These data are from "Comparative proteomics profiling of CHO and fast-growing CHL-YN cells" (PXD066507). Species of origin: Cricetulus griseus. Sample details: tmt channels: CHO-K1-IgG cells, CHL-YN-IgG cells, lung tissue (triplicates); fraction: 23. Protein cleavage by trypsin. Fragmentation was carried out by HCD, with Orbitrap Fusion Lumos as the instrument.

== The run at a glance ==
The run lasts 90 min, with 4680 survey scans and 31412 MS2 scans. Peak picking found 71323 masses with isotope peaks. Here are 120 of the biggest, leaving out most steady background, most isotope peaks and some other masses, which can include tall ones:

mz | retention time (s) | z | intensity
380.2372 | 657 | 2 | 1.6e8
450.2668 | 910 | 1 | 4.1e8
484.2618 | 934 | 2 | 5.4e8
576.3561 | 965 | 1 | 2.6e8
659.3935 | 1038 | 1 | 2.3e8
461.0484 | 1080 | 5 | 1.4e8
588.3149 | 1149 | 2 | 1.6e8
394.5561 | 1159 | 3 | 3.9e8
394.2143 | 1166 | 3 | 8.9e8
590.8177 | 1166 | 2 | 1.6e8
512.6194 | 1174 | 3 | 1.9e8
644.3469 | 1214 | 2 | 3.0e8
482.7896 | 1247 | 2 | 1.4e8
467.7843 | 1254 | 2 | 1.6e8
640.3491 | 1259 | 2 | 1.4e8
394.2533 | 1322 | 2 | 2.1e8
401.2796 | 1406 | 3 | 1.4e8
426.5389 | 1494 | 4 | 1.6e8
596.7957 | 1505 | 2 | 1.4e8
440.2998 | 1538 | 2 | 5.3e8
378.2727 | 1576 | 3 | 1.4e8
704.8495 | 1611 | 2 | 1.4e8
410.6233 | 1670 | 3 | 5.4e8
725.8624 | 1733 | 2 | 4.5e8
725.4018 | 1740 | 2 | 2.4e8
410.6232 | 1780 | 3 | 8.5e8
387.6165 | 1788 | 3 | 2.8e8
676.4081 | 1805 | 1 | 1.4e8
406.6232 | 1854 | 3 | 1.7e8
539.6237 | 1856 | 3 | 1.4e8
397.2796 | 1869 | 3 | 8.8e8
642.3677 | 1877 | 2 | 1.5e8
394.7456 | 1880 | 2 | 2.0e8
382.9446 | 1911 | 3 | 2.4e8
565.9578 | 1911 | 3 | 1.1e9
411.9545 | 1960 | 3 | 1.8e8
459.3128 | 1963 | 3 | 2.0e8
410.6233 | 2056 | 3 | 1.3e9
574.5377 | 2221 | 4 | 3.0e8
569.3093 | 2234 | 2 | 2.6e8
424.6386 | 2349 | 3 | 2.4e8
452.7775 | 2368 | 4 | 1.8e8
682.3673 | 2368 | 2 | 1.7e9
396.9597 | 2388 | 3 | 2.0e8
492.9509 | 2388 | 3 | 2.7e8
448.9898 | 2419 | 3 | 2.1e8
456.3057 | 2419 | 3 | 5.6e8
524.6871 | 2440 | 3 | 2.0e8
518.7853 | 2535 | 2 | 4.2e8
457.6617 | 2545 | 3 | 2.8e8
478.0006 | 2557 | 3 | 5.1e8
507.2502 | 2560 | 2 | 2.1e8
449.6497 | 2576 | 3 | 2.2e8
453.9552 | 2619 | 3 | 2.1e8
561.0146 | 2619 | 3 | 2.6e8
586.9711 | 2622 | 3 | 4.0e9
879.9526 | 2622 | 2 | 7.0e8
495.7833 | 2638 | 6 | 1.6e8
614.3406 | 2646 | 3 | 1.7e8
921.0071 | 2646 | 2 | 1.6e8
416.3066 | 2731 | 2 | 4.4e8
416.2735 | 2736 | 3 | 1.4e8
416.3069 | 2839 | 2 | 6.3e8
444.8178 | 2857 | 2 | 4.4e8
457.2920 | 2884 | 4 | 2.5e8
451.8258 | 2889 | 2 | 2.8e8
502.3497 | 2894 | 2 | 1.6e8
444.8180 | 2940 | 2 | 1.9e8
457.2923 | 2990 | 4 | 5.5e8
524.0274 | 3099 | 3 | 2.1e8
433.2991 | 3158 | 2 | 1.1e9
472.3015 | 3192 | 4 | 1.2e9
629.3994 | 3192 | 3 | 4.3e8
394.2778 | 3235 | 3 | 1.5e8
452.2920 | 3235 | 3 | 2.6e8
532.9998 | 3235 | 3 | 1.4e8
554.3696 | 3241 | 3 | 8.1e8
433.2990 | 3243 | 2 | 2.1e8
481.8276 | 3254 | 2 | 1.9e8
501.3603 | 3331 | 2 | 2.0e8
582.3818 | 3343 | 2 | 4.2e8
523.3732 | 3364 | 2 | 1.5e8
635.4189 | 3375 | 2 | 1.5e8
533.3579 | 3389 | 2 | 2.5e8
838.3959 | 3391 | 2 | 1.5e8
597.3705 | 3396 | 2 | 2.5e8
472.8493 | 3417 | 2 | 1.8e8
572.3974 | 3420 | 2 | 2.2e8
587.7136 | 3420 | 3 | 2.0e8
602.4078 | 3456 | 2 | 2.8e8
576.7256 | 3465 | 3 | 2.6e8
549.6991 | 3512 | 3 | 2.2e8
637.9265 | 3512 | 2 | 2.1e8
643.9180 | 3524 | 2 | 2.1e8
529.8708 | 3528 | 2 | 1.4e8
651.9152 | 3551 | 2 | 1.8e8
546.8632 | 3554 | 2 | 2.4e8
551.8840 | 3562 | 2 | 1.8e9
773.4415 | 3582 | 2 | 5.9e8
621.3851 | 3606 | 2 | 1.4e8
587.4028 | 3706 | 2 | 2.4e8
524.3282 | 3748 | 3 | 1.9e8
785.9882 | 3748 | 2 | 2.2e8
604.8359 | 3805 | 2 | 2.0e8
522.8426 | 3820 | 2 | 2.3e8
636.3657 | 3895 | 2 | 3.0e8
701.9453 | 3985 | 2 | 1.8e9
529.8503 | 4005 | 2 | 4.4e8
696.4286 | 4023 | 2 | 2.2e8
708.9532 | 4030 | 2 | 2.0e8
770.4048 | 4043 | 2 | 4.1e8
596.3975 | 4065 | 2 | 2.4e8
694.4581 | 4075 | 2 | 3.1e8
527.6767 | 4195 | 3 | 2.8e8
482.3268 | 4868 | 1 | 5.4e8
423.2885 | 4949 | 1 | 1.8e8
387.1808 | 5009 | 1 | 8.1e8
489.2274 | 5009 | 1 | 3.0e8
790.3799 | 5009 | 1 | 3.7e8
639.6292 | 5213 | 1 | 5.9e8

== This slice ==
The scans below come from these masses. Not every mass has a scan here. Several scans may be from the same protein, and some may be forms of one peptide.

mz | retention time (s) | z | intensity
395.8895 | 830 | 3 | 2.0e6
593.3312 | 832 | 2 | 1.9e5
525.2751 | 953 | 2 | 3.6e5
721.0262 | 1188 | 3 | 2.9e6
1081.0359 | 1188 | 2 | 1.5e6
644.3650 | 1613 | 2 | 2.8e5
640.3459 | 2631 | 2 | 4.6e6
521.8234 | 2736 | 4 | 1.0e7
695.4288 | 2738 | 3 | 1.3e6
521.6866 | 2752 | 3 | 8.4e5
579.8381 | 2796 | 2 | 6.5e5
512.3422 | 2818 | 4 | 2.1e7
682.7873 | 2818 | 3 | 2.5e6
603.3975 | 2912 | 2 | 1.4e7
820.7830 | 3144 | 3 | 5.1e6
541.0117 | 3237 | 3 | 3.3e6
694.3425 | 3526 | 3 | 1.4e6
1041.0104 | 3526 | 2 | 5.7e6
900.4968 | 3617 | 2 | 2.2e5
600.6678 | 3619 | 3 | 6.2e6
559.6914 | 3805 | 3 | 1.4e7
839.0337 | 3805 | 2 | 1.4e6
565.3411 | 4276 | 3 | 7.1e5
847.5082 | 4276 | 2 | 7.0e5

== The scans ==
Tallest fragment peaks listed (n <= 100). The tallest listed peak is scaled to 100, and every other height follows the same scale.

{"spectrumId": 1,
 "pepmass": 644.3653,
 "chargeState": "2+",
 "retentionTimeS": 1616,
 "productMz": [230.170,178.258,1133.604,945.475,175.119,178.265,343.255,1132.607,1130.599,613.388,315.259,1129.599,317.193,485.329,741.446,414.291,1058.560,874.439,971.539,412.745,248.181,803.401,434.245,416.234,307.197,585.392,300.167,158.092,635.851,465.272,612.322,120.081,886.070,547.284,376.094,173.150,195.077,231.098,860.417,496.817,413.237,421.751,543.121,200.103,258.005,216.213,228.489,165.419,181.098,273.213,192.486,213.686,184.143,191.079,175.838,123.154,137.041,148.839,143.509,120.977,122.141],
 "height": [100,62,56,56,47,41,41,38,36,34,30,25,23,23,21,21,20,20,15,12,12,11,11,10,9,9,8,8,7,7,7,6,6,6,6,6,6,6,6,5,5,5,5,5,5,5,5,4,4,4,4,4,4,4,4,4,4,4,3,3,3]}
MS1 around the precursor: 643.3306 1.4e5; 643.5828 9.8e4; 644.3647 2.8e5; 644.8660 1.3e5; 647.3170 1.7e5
Interpreted peaks: 175.12 (y1 +R), 317.19 (y3 +AA), 547.28 (y5 +TE), 803.40 (y7 +QQ), 874.44 (y8 +A), 945.48 (y9 +A), 343.26 (b1 +[TMT6plex]-I), 414.29 (b2 +A), 485.33 (b3 +A), 613.39 (b4 +Q), 741.45 (b5 +Q), 971.54 (b7 +TE), 158.09 (y1-NH3), 300.17 (y3-NH3), 315.26 (a1), 585.39 (a4), 635.85 (precursor-NH3^2), 230.17 (tag ion)
Peptide: [TMT6plex]-IAAQQTEAAR
Probability: 0.99

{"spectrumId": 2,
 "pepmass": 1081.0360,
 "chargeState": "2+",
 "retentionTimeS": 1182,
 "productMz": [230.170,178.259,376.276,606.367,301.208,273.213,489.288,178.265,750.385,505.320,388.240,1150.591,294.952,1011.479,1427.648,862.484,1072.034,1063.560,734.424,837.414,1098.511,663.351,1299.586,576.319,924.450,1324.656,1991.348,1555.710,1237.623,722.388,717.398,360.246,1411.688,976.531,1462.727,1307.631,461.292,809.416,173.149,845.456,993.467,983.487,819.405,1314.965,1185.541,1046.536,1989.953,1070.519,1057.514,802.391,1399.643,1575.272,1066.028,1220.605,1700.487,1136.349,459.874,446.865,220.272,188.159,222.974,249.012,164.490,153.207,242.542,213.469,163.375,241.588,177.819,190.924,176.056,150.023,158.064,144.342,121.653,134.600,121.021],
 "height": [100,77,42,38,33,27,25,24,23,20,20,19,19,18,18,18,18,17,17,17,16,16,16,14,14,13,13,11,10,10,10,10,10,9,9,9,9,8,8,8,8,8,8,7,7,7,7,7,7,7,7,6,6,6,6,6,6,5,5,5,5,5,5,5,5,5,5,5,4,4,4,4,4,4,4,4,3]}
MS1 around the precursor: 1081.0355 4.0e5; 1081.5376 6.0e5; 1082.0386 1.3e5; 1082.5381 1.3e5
Interpreted peaks: 376.28 (y1 +K[TMT6plex]), 505.32 (y2 +E), 606.37 (y3 +T), 734.42 (y4 +Q), 862.48 (y5 +Q), 976.53 (y6 +N), 1063.56 (y7 +S), 1150.59 (y8 +S), 1237.62 (y9 +S), 1324.66 (y10 +S), 1411.69 (y11 +S), 301.21 (b1 +[TMT6plex]-A), 388.24 (b2 +S), 489.29 (b3 +T), 576.32 (b4 +S), 663.35 (b5 +S), 750.39 (b6 +S), 837.41 (b7 +S), 924.45 (b8 +S), 1011.48 (b9 +S), 1098.51 (b10 +S), 1185.54 (b11 +S), 1299.59 (b12 +N), 1427.65 (b13 +Q), 1555.71 (b14 +Q), 717.40 (y4-NH3), 845.46 (y5-NH3), 1046.54 (y7-NH3), 1220.61 (y9-NH3), 1307.63 (y10-NH3), 819.41 (b7-H2O), 993.47 (b9-H2O), 273.21 (a1), 360.25 (a2), 461.29 (a3), 722.39 (a6), 809.42 (a7), 983.49 (a9), 1070.52 (a10), 1399.64 (a13), 1072.03 (precursor-H2O^2), 230.17 (tag ion)
Peptide: [TMT6plex]-ASTSSSSSSSSNQQTEK[TMT6plex]
Probability: 0.99

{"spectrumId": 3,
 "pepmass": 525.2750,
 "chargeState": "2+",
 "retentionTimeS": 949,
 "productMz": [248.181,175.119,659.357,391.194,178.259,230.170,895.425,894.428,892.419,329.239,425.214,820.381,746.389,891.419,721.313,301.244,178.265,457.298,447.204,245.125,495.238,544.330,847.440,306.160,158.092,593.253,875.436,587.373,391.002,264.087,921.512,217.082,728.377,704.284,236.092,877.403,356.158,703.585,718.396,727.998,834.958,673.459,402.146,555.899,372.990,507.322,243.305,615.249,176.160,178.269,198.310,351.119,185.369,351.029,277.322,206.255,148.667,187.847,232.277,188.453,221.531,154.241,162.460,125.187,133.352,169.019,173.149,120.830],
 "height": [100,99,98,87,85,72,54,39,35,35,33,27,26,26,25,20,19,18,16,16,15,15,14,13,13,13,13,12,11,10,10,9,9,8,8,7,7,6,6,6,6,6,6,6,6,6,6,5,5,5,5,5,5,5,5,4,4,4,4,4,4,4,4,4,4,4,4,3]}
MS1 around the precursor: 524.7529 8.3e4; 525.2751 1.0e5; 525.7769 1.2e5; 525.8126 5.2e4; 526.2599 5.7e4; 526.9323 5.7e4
Interpreted peaks: 175.12 (y1 +R), 391.19 (y3 +SE), 593.25 (y5 +SD), 721.31 (y6 +Q), 329.24 (b1 +[TMT6plex]-V), 457.30 (b2 +Q), 544.33 (b3 +S), 659.36 (b4 +D), 746.39 (b5 +S), 875.44 (b6 +E), 158.09 (y1-NH3), 704.28 (y6-NH3), 728.38 (b5-H2O), 301.24 (a1), 718.40 (a5), 847.44 (a6), 230.17 (tag ion)
Peptide: [TMT6plex]-VQSDSER
Probability: 0.85

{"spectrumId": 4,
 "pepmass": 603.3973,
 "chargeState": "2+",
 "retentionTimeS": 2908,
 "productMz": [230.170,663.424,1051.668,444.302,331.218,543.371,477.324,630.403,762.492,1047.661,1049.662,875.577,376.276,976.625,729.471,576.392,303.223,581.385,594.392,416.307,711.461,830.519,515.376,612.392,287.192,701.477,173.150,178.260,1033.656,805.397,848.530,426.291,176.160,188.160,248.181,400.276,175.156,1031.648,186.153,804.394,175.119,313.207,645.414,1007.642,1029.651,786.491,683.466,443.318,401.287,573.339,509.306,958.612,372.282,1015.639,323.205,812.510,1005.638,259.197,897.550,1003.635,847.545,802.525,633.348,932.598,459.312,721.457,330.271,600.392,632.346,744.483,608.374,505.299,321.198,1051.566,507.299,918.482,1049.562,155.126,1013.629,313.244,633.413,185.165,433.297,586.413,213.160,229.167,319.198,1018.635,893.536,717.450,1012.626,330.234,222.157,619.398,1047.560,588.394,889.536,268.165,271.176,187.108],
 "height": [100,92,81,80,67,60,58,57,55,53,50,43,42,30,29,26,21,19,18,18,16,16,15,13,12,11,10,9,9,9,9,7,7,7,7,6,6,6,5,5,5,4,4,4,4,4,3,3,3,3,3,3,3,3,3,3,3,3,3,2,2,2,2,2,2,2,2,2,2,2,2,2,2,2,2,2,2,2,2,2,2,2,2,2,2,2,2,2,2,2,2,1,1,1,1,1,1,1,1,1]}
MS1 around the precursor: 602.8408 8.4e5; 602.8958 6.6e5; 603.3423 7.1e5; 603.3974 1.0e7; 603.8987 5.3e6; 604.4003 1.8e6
Interpreted peaks: 376.28 (y1 +K[TMT6plex]), 477.32 (y2 +T), 576.39 (y3 +V), 663.42 (y4 +S), 762.49 (y5 +V), 875.58 (y6 +L), 331.22 (b1 +[TMT6plex]-T), 444.30 (b2 +L), 543.37 (b3 +V), 630.40 (b4 +S), 729.47 (b5 +V), 830.52 (b6 +T), 459.31 (y2-H2O), 645.41 (y4-H2O), 744.48 (y5-H2O), 426.29 (b2-H2O), 612.39 (b4-H2O), 711.46 (b5-H2O), 812.51 (b6-H2O), 303.22 (a1), 416.31 (a2), 515.38 (a3), 701.48 (a5), 802.53 (a6), 594.39 (precursor-H2O^2), 185.17 (internal LV-CO), 187.11 (internal VS), 213.16 (internal LV), 230.17 (tag ion)
Peptide: [TMT6plex]-TLVSVTK[TMT6plex]
Probability: 0.99
Further peaks fit a co-eluting peptide: [TMT6plex]-SSLDGDIIR (2+, m/z 602.84): 175.12 (y1), 401.29 (y3), 573.34 (y5), 632.35 (b4), 804.39 (b6)

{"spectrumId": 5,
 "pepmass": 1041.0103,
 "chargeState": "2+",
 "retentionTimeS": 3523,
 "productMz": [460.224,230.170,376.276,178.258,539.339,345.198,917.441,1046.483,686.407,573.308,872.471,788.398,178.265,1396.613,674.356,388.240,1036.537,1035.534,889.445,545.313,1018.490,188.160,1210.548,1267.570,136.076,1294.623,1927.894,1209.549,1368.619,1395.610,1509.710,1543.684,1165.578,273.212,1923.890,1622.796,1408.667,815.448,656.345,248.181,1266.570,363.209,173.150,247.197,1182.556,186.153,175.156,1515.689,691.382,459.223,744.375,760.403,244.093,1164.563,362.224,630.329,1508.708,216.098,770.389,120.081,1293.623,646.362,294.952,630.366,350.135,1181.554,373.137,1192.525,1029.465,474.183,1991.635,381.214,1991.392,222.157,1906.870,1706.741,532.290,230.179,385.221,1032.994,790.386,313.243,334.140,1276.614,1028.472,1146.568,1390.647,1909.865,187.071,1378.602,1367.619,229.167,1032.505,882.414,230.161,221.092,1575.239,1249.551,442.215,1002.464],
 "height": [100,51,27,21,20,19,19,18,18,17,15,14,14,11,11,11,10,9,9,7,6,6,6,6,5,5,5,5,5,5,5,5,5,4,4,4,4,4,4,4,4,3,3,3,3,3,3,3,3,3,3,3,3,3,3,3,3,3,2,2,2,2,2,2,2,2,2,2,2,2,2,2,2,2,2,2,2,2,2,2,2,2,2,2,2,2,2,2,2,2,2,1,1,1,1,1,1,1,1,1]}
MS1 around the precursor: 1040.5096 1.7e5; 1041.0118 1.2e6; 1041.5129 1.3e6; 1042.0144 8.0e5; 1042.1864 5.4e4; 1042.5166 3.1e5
Interpreted peaks: 376.28 (y1 +K[TMT6plex]), 539.34 (y2 +Y), 686.41 (y3 +F), 815.45 (y4 +E), 872.47 (y5 +G), 1035.53 (y6 +Y), 1293.62 (y8 +EE), 1508.71 (y10 +TN), 345.20 (b1 +[TMT6plex]-D), 460.22 (b2 +D), 573.31 (b3 +I), 674.36 (b4 +T), 788.40 (b5 +N), 917.44 (b6 +E), 1046.48 (b7 +E), 1209.55 (b8 +Y), 1266.57 (b9 +G), 1395.61 (b10 +E), 1146.57 (y7-H2O), 1390.65 (y9-NH3), 442.22 (b2-H2O), 656.35 (b4-H2O), 770.39 (b5-H2O), 1028.47 (b7-H2O), 1029.47 (b7-NH3), 1192.53 (b8-NH3), 1249.55 (b9-NH3), 545.31 (a3), 646.36 (a4), 760.40 (a5), 889.45 (a6), 1018.49 (a7), 1181.55 (a8), 1367.62 (a10), 1032.51 (precursor-NH3^2), 187.07 (internal GE), 216.10 (internal TN), 221.09 (internal YG), 244.09 (internal NE), 334.14 (internal GEF), 350.14 (internal EYG), 373.14 (internal NEE), 474.18 (internal TNEE), 120.08 (immonium F), 136.08 (immonium Y), 230.17 (tag ion), 1036.54 (y6 13C), 1210.55 (b8 13C), 1267.57 (b9 13C)
Peptide: [TMT6plex]-DDITNEEYGEFYK[TMT6plex]
Probability: 0.99

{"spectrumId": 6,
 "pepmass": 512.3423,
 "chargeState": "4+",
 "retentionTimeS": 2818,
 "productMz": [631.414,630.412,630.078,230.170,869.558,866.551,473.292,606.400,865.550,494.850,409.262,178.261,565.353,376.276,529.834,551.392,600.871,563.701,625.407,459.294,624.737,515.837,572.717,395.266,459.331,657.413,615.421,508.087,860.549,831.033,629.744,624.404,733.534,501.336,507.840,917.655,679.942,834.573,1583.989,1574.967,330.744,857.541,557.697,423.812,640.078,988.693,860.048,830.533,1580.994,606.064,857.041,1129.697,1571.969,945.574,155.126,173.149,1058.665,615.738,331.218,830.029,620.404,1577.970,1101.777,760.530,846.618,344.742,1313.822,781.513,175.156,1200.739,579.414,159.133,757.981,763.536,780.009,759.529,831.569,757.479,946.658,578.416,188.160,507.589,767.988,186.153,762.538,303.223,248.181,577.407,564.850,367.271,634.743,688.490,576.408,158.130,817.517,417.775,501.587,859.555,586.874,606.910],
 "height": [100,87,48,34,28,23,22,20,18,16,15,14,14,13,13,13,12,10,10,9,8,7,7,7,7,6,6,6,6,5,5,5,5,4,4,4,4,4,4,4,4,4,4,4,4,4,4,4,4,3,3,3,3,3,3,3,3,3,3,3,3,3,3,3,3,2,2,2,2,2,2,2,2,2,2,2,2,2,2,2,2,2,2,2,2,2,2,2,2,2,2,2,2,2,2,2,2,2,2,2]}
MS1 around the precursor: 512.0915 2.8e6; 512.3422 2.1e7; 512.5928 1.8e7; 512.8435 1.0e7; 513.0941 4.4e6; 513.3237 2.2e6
Interpreted peaks: 376.28 (y1 +K[TMT6plex]), 733.53 (y2 +K[TMT6plex]), 367.27 (y2^2), 846.62 (y3 +L), 423.81 (y3^2), 917.66 (y4 +A), 459.33 (y4^2), 988.69 (y5 +A), 494.85 (y5^2), 1101.78 (y6 +L), 551.39 (y6^2), 615.42 (y7^2 +Q), 679.94 (y8^2 +E), 572.72 (y9^3 +K[TMT6plex]), 331.22 (b1 +[TMT6plex]-T), 344.74 (b2^2 +K[TMT6plex]), 817.52 (b3 +E), 409.26 (b3^2), 945.57 (b4 +Q), 473.29 (b4^2), 1058.67 (b5 +L), 529.83 (b5^2), 1129.70 (b6 +A), 565.35 (b6^2), 1200.74 (b7 +A), 600.87 (b7^2), 1313.82 (b8 +L), 657.41 (b8^2), 557.70 (b9^3 +K[TMT6plex]), 606.91 (y7-NH3^2), 303.22 (a1), 507.84 (precursor-H2O^4), 508.09 (precursor-NH3^4), 230.17 (tag ion)
Peptide: [TMT6plex]-TK[TMT6plex]EQLAALK[TMT6plex]K[TMT6plex]
Probability: 0.99

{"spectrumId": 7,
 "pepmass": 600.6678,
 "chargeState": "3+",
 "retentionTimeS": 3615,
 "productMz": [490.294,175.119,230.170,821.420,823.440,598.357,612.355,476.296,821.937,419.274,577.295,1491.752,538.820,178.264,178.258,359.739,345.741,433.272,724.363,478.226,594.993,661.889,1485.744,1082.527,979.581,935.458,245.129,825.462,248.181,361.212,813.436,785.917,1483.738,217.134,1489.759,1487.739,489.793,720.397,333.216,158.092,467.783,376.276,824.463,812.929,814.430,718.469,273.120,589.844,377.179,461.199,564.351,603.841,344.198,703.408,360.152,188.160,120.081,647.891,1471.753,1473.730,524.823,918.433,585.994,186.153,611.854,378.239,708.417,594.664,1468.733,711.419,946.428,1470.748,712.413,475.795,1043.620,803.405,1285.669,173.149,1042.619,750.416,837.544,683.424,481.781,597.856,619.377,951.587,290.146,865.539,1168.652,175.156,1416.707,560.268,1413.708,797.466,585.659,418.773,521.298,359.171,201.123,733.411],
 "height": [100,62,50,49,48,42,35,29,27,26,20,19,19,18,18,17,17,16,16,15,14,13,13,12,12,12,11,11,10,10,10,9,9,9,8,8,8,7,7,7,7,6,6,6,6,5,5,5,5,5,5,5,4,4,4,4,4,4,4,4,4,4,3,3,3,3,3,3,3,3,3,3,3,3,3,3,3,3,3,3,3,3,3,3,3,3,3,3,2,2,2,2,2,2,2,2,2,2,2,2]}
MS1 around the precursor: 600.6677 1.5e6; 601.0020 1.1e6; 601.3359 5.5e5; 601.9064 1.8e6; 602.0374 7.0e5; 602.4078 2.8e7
Interpreted peaks: 175.12 (y1 +R), 290.15 (y2 +D), 377.18 (y3 +S), 478.23 (y4 +T), 577.30 (y5 +V), 724.36 (y6 +F), 821.42 (y7 +P), 935.46 (y8 +N), 1082.53 (y9 +F), 720.40 (y10^2 +K[TMT6plex]), 361.21 (b1 +[TMT6plex]-M), 718.47 (b2 +K[TMT6plex]), 359.74 (b2^2), 865.54 (b3 +F), 433.27 (b3^2), 979.58 (b4 +N), 490.29 (b4^2), 538.82 (b5^2 +P), 612.36 (b6^2 +F), 661.89 (b7^2 +V), 712.41 (b8^2 +T), 813.44 (b10^2 +SD), 158.09 (y1-NH3), 273.12 (y2-NH3), 359.17 (y3-H2O), 360.15 (y3-NH3), 461.20 (y4-NH3), 560.27 (y5-NH3), 803.41 (y7-H2O), 918.43 (y8-NH3), 481.78 (b4-NH3^2), 603.84 (b6-NH3^2), 703.41 (b8-H2O^2), 333.22 (a1), 837.54 (a3), 951.59 (a4), 594.66 (precursor-H2O^3), 594.99 (precursor-NH3^3), 201.12 (internal VT), 217.13 (internal PF-CO), 245.13 (internal PF), 344.20 (internal PFV), 619.38 (internal K[TMT6plex]FN), 120.08 (immonium F), 230.17 (tag ion)
Peptide: [TMT6plex]-MK[TMT6plex]FNPFVTSDR
Probability: 0.99

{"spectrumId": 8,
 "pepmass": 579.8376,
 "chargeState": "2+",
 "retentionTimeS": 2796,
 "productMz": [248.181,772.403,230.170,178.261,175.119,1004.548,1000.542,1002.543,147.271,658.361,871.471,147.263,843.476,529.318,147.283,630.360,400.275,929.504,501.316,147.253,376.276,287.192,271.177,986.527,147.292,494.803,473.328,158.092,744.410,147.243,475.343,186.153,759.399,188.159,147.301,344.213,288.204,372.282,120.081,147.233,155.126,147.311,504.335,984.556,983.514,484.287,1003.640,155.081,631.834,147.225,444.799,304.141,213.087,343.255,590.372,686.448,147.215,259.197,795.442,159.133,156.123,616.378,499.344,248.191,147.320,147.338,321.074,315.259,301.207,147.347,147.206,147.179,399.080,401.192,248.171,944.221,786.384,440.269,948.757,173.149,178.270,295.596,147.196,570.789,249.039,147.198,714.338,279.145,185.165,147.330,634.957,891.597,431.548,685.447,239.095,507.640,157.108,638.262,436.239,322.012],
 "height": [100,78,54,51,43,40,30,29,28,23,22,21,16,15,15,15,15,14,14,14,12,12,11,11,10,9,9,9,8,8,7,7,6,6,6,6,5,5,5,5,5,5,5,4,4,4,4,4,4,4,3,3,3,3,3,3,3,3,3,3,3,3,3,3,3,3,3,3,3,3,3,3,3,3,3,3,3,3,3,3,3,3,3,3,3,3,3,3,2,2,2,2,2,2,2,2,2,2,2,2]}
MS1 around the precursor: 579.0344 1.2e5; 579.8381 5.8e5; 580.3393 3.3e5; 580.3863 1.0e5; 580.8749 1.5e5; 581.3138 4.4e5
Interpreted peaks: 175.12 (y1 +R), 288.20 (y2 +L), 501.32 (y4 +NV), 630.36 (y5 +E), 759.40 (y6 +E), 287.19 (b1 +[TMT6plex]-G), 400.28 (b2 +I), 529.32 (b3 +E), 658.36 (b4 +E), 772.40 (b5 +N), 871.47 (b6 +V), 984.56 (b7 +L), 157.11 (y1-H2O), 158.09 (y1-NH3), 271.18 (y2-NH3), 484.29 (y4-NH3), 259.20 (a1), 372.28 (a2), 744.41 (a5), 843.48 (a6), 230.17 (tag ion)
Peptide: [TMT6plex]-GIEENVLR
Probability: 0.99

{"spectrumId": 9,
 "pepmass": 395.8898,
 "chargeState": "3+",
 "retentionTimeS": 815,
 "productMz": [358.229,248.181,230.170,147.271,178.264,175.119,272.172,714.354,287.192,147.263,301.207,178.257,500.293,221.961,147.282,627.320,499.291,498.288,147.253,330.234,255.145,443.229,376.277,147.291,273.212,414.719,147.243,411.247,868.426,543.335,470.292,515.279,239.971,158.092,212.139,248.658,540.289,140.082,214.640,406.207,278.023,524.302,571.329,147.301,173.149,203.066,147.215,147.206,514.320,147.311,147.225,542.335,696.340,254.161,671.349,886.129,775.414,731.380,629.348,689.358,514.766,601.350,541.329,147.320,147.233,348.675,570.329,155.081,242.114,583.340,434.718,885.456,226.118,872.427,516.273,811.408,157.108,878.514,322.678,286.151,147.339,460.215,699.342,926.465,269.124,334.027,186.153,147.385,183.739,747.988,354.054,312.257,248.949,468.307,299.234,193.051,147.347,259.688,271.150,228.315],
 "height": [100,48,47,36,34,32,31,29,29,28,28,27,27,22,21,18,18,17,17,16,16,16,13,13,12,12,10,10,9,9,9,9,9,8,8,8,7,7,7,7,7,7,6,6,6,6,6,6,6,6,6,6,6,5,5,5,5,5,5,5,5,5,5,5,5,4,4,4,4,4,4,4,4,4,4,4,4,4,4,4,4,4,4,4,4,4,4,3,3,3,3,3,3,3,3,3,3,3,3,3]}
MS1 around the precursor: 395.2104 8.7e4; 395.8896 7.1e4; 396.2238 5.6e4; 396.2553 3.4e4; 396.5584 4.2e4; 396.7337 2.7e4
Interpreted peaks: 175.12 (y1 +R), 272.17 (y2 +P), 214.64 (y3^2 +R), 322.68 (y5^2 +SE), 731.38 (y6 +S), 414.72 (y7^2 +P), 885.46 (y8 +G), 443.23 (y8^2), 301.21 (b1 +[TMT6plex]-A), 358.23 (b2 +G), 629.35 (b5 +PSS), 157.11 (y1-H2O), 158.09 (y1-NH3), 254.16 (y2-H2O), 255.15 (y2-NH3), 411.25 (y3-NH3), 540.29 (y4-NH3), 627.32 (y5-NH3), 714.35 (y6-NH3), 811.41 (y7-NH3), 406.21 (y7-NH3^2), 868.43 (y8-NH3), 434.72 (y8-NH3^2), 524.30 (b4-H2O), 273.21 (a1), 330.23 (a2), 601.35 (a5), 242.11 (internal GPS), 460.22 (internal SSER), 230.17 (tag ion)
Peptide: [TMT6plex]-AGPSSERPR
Probability: 0.99

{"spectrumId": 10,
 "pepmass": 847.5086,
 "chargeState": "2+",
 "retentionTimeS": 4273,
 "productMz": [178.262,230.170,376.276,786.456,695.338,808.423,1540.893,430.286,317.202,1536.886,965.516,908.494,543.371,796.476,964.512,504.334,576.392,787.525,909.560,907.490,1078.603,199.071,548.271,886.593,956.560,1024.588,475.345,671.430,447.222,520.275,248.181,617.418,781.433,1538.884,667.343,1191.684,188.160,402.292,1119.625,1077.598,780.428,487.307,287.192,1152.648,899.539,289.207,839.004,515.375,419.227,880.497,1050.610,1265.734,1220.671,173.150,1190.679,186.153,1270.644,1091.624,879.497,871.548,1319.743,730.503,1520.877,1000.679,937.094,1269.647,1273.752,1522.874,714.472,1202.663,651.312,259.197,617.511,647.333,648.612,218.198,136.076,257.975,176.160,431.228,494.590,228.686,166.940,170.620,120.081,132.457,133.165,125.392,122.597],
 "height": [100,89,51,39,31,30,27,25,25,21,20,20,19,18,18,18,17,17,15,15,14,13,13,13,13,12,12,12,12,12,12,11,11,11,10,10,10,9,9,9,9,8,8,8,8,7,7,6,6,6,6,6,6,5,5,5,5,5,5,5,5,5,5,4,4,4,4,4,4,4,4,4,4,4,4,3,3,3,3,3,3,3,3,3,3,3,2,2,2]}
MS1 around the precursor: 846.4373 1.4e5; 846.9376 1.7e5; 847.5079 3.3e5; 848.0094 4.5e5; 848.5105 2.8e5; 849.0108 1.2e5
Interpreted peaks: 376.28 (y1 +K[TMT6plex]), 504.33 (y2 +Q), 617.42 (y3 +I), 730.50 (y4 +L), 787.53 (y5 +G), 886.59 (y6 +V), 287.19 (b1 +[TMT6plex]-G), 447.22 (b2 +C[Carbamidomethyl]), 548.27 (b3 +T), 695.34 (b4 +F), 808.42 (b5 +L), 907.49 (b6 +V), 964.51 (b7 +G), 1077.60 (b8 +L), 1190.68 (b9 +I), 487.31 (y2-NH3), 259.20 (a1), 419.23 (a2), 520.28 (a3), 667.34 (a4), 780.43 (a5), 879.50 (a6), 120.08 (immonium F), 230.17 (tag ion), 965.52 (b7 13C)
Peptide: [TMT6plex]-GC[Carbamidomethyl]TFLVGLIQK[TMT6plex]
Probability: 0.99

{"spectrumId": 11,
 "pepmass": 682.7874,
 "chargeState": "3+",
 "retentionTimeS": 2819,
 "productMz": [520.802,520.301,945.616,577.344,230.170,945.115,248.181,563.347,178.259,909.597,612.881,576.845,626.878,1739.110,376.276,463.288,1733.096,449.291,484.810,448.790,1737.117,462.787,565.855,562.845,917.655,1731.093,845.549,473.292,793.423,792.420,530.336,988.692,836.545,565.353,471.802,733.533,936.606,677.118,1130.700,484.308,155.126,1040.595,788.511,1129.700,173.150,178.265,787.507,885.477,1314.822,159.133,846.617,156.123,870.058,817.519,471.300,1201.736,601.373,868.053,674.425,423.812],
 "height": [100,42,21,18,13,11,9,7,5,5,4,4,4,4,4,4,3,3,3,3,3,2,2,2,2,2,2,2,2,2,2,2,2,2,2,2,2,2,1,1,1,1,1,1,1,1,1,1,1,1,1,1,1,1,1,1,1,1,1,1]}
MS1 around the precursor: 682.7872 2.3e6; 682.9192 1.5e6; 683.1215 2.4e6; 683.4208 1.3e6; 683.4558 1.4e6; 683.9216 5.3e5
Same neutral mass as scan 6, in a different charge state and at about the same time. Recurring here: that scan's b6, b6^2, y1, y2, y3, y3^2, y4 and y5.
Interpreted peaks: 376.28 (y1 +K[TMT6plex]), 733.53 (y2 +K[TMT6plex]), 846.62 (y3 +L), 423.81 (y3^2), 917.66 (y4 +A), 988.69 (y5 +A), 817.52 (b3 +[TMT6plex]-TK[TMT6plex]E), 473.29 (b4^2 +Q), 1129.70 (b6 +LA), 565.35 (b6^2), 677.12 (precursor-NH3^3), 230.17 (tag ion), 565.86 (b6^2 13C), 1130.70 (b6 13C)
Peptide: [TMT6plex]-TK[TMT6plex]EQLAALK[TMT6plex]K[TMT6plex]
Probability: 0.90

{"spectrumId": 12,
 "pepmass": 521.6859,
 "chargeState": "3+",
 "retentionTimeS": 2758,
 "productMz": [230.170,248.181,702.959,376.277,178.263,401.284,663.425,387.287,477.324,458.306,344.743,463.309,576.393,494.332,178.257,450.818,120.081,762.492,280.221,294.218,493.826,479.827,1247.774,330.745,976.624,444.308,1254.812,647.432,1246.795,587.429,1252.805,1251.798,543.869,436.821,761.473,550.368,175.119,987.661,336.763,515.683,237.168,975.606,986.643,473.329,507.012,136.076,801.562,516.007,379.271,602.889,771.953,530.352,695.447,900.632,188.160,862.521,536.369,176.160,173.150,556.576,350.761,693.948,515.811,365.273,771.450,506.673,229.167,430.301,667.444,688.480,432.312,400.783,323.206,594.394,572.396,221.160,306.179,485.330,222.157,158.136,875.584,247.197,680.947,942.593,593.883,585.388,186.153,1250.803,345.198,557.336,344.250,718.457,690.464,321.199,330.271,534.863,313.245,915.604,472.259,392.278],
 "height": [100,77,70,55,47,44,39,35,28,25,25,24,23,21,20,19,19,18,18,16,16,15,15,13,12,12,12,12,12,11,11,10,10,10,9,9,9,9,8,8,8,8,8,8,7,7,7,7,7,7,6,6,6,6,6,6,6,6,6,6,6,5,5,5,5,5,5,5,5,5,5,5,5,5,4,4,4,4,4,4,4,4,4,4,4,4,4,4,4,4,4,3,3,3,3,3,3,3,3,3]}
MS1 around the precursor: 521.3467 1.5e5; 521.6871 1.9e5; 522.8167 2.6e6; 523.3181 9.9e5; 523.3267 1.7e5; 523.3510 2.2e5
Against scan 4, this peptide measures about 357.26 Da heavier. Recurring here: scan 4's y1, y2, y3, y4, y5 and y6. Shifted by that mass: that scan's b1 to 688.48 (b2 here), b2 to 801.56 (b3 here), b3 to 900.63 (b4 here), b4 to 987.66 (b5 here).
Interpreted peaks: 376.28 (y1 +K[TMT6plex]), 477.32 (y2 +T), 576.39 (y3 +V), 663.43 (y4 +S), 762.49 (y5 +V), 875.58 (y6 +L), 976.62 (y7 +T), 587.43 (b1 +[TMT6plex]-K[TMT6plex]), 294.22 (b1^2), 688.48 (b2 +T), 344.74 (b2^2), 801.56 (b3 +L), 401.28 (b3^2), 900.63 (b4 +V), 450.82 (b4^2), 987.66 (b5 +S), 494.33 (b5^2), 543.87 (b6^2 +V), 594.39 (b7^2 +T), 392.28 (b3-H2O^2), 485.33 (b5-H2O^2), 534.86 (b6-H2O^2), 585.39 (b7-H2O^2), 515.68 (precursor-H2O^3), 516.01 (precursor-NH3^3), 230.17 (tag ion)
Peptide: [TMT6plex]-K[TMT6plex]TLVSVTK[TMT6plex]
Probability: 0.99

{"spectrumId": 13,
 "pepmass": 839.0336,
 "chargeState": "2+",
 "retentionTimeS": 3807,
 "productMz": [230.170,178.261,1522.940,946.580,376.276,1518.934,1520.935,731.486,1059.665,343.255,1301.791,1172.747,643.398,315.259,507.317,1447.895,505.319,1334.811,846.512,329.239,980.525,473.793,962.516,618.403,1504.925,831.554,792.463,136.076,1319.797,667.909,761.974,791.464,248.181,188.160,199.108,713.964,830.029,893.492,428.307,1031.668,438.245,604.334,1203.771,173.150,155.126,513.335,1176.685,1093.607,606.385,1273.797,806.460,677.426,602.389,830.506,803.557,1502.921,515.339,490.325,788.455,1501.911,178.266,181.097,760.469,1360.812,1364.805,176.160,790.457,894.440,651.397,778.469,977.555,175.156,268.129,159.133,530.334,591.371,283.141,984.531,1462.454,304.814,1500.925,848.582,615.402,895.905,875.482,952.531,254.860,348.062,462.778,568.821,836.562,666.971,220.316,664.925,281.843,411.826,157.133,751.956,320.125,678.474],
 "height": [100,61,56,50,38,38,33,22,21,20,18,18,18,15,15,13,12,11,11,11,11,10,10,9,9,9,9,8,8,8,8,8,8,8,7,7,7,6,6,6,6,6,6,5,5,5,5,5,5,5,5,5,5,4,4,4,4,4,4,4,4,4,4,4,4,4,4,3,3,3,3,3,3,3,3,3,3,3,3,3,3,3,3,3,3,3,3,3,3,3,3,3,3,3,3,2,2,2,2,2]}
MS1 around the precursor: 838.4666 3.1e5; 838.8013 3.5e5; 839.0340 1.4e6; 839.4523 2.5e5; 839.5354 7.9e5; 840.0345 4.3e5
Interpreted peaks: 376.28 (y1 +K[TMT6plex]), 505.32 (y2 +E), 618.40 (y3 +L), 731.49 (y4 +I), 846.51 (y5 +D), 1203.77 (y6 +K[TMT6plex]), 602.39 (y6^2), 1334.81 (y7 +M), 667.91 (y7^2), 343.26 (b1 +[TMT6plex]-I), 831.55 (b3 +MK[TMT6plex]), 946.58 (b4 +D), 473.79 (b4^2), 1059.67 (b5 +I), 530.33 (b5^2), 1172.75 (b6 +L), 1301.79 (b7 +E), 651.40 (b7^2), 315.26 (a1), 803.56 (a3), 1031.67 (a5), 1273.80 (a7), 830.03 (precursor-H2O^2), 604.33 (internal MK[TMT6plex]D), 230.17 (tag ion)
Peptide: [TMT6plex]-IMK[TMT6plex]DILEK[TMT6plex]
Probability: 0.99

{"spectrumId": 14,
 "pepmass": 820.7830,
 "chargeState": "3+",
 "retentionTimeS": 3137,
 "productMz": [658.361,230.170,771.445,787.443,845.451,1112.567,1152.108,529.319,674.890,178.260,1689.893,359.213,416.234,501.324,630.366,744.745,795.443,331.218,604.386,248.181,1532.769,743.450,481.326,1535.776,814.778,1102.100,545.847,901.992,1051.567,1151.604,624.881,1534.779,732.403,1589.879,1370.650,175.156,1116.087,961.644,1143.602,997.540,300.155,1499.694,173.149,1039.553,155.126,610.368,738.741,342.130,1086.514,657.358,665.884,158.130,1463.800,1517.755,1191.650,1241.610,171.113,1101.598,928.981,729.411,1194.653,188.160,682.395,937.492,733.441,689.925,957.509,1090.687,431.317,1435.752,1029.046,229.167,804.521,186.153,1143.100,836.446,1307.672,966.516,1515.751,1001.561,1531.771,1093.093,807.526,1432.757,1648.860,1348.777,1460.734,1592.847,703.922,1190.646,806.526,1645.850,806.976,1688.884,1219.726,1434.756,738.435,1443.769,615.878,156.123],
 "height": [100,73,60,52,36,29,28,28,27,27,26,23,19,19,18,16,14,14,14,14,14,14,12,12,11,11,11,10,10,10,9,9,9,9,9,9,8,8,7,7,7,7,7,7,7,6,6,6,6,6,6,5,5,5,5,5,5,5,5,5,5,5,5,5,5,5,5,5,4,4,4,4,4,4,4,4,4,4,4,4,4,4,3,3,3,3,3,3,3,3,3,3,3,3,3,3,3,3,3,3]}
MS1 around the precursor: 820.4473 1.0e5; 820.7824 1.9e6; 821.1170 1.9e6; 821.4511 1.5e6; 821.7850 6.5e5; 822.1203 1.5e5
Interpreted peaks: 604.39 (y2 +K[Succinyl]K[TMT6plex]), 961.64 (y3 +K[TMT6plex]), 481.33 (y3^2), 1090.69 (y4 +E), 545.85 (y4^2), 1219.73 (y5 +E), 610.37 (y5^2), 1348.78 (y6 +E), 674.89 (y6^2), 1463.80 (y7 +D), 732.40 (y7^2), 1592.85 (y8 +E), 1689.89 (y9 +P), 845.45 (y9^2), 901.99 (y10^2 +L), 966.52 (y11^2 +E), 1051.57 (y13^2 +GL), 359.21 (b1 +[TMT6plex]-E), 416.23 (b2 +G), 529.32 (b3 +L), 658.36 (b4 +E), 771.45 (b5 +L), 997.54 (b7 +PE), 1112.57 (b8 +D), 1241.61 (b9 +E), 1370.65 (b10 +E), 1499.69 (b11 +E), 928.98 (b12^2 +K[TMT6plex]), 665.88 (y6-H2O^2), 836.45 (y9-H2O^2), 957.51 (y11-H2O^2), 331.22 (a1), 501.32 (a3), 630.37 (a4), 743.45 (a5), 814.78 (precursor-H2O^3), 171.11 (internal GL), 300.16 (internal GLE), 342.13 (internal PED), 230.17 (tag ion)
Peptide: [TMT6plex]-EGLELPEDEEEK[TMT6plex]K[Succinyl]K[TMT6plex]
Probability: 0.90

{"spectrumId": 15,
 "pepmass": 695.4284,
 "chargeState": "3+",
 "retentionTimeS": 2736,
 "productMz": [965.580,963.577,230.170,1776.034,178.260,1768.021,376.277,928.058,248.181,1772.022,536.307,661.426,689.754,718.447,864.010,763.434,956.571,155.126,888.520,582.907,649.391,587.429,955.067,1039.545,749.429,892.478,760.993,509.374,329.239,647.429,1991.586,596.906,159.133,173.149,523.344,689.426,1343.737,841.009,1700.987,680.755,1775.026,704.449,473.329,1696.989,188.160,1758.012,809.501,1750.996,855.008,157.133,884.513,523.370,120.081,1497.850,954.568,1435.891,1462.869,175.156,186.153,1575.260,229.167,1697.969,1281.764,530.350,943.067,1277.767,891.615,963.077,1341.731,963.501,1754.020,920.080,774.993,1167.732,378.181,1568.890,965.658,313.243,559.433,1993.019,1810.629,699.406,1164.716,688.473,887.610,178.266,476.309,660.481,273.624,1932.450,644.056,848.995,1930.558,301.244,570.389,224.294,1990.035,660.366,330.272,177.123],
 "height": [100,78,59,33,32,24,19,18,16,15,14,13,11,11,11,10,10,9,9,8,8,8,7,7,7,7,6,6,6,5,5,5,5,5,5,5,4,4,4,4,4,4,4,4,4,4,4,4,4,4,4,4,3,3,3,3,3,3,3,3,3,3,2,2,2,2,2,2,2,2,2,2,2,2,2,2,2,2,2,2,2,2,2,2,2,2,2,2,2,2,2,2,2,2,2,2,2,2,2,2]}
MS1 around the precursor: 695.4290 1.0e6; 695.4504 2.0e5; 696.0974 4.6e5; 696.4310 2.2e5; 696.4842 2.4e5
Interpreted peaks: 376.28 (y1 +K[TMT6plex]), 536.31 (y2 +C[Carbamidomethyl]), 649.39 (y3 +L), 763.43 (y4 +N), 892.48 (y5 +E), 1039.55 (y6 +F), 1497.85 (y8 +TK[TMT6plex]), 749.43 (y8^2), 587.43 (b1 +[TMT6plex]-K[TMT6plex]), 688.47 (b2 +T), 523.37 (b3^2 +K[TMT6plex]), 596.91 (b4^2 +F), 661.43 (b5^2 +E), 1435.89 (b6 +N), 718.45 (b6^2), 774.99 (b7^2 +L), 855.01 (b8^2 +C[Carbamidomethyl]), 559.43 (a1), 660.48 (a2), 689.43 (precursor-H2O^3), 689.75 (precursor-NH3^3), 120.08 (immonium F), 230.17 (tag ion)
Peptide: [TMT6plex]-K[TMT6plex]TK[TMT6plex]FENLC[Carbamidomethyl]K[TMT6plex]
Probability: 0.99

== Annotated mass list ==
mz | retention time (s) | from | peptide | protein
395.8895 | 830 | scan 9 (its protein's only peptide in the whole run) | [TMT6plex]-AGPSSERPR | Pde5a (rests on one peptide)
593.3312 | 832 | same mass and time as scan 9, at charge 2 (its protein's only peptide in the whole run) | [TMT6plex]-AGPSSERPR | Pde5a (rests on one peptide)
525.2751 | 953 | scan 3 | [TMT6plex]-VQSDSER | Cep350
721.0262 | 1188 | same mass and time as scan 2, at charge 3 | [TMT6plex]-ASTSSSSSSSSNQQTEK[TMT6plex] | E2 ubiquitin-conjugating enzyme (A0A8C2QCM6)
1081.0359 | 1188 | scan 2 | [TMT6plex]-ASTSSSSSSSSNQQTEK[TMT6plex] | E2 ubiquitin-conjugating enzyme (A0A8C2QCM6)
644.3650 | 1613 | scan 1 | [TMT6plex]-IAAQQTEAAR | Cep350
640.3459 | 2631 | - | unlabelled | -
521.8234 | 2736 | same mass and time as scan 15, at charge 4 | [TMT6plex]-K[TMT6plex]TK[TMT6plex]FENLC[Carbamidomethyl]K[TMT6plex] | HSP90AA1
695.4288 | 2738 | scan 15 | [TMT6plex]-K[TMT6plex]TK[TMT6plex]FENLC[Carbamidomethyl]K[TMT6plex] | HSP90AA1
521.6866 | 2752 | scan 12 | [TMT6plex]-K[TMT6plex]TLVSVTK[TMT6plex] | HSP90AA1
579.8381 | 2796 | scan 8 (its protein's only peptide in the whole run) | [TMT6plex]-GIEENVLR | Nckap5l (rests on one peptide)
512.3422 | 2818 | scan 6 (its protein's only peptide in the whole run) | [TMT6plex]-TK[TMT6plex]EQLAALK[TMT6plex]K[TMT6plex] | Atp5if1 (rests on one peptide)
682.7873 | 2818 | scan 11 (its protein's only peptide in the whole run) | [TMT6plex]-TK[TMT6plex]EQLAALK[TMT6plex]K[TMT6plex] | Atp5if1 (rests on one peptide)
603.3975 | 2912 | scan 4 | [TMT6plex]-TLVSVTK[TMT6plex] | HSP90AA1
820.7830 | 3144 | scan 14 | [TMT6plex]-EGLELPEDEEEK[TMT6plex]K[Succinyl]K[TMT6plex] | HSP90AA1
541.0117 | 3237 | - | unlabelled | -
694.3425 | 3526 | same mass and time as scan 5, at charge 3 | [TMT6plex]-DDITNEEYGEFYK[TMT6plex] | HSP90AA1
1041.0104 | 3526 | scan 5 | [TMT6plex]-DDITNEEYGEFYK[TMT6plex] | HSP90AA1
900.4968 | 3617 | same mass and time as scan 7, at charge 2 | [TMT6plex]-MK[TMT6plex]FNPFVTSDR | Rpl26
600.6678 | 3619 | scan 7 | [TMT6plex]-MK[TMT6plex]FNPFVTSDR | Rpl26
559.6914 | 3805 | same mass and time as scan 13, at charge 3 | [TMT6plex]-IMK[TMT6plex]DILEK[TMT6plex] | HSP90AA1
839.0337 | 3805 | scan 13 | [TMT6plex]-IMK[TMT6plex]DILEK[TMT6plex] | HSP90AA1
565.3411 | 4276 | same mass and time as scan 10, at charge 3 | [TMT6plex]-GC[Carbamidomethyl]TFLVGLIQK[TMT6plex] | Capn2
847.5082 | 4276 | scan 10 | [TMT6plex]-GC[Carbamidomethyl]TFLVGLIQK[TMT6plex] | Capn2

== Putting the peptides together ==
- Scans 1 and 3: 2 peptides of Centrosome-associated protein 350 isoform X2 (Cep350, A0A9J7G3Y0). These scans cover residues 1193-1199 and 1423-1432 of its 3097 residues.
- Scans 4, 5, 12, 13, 14 and 15: 6 peptides of Heat shock protein HSP 90-alpha (HSP90AA1, P46633). These scans cover residues 303-315, 540-561 and 566-582 of its 733 residues.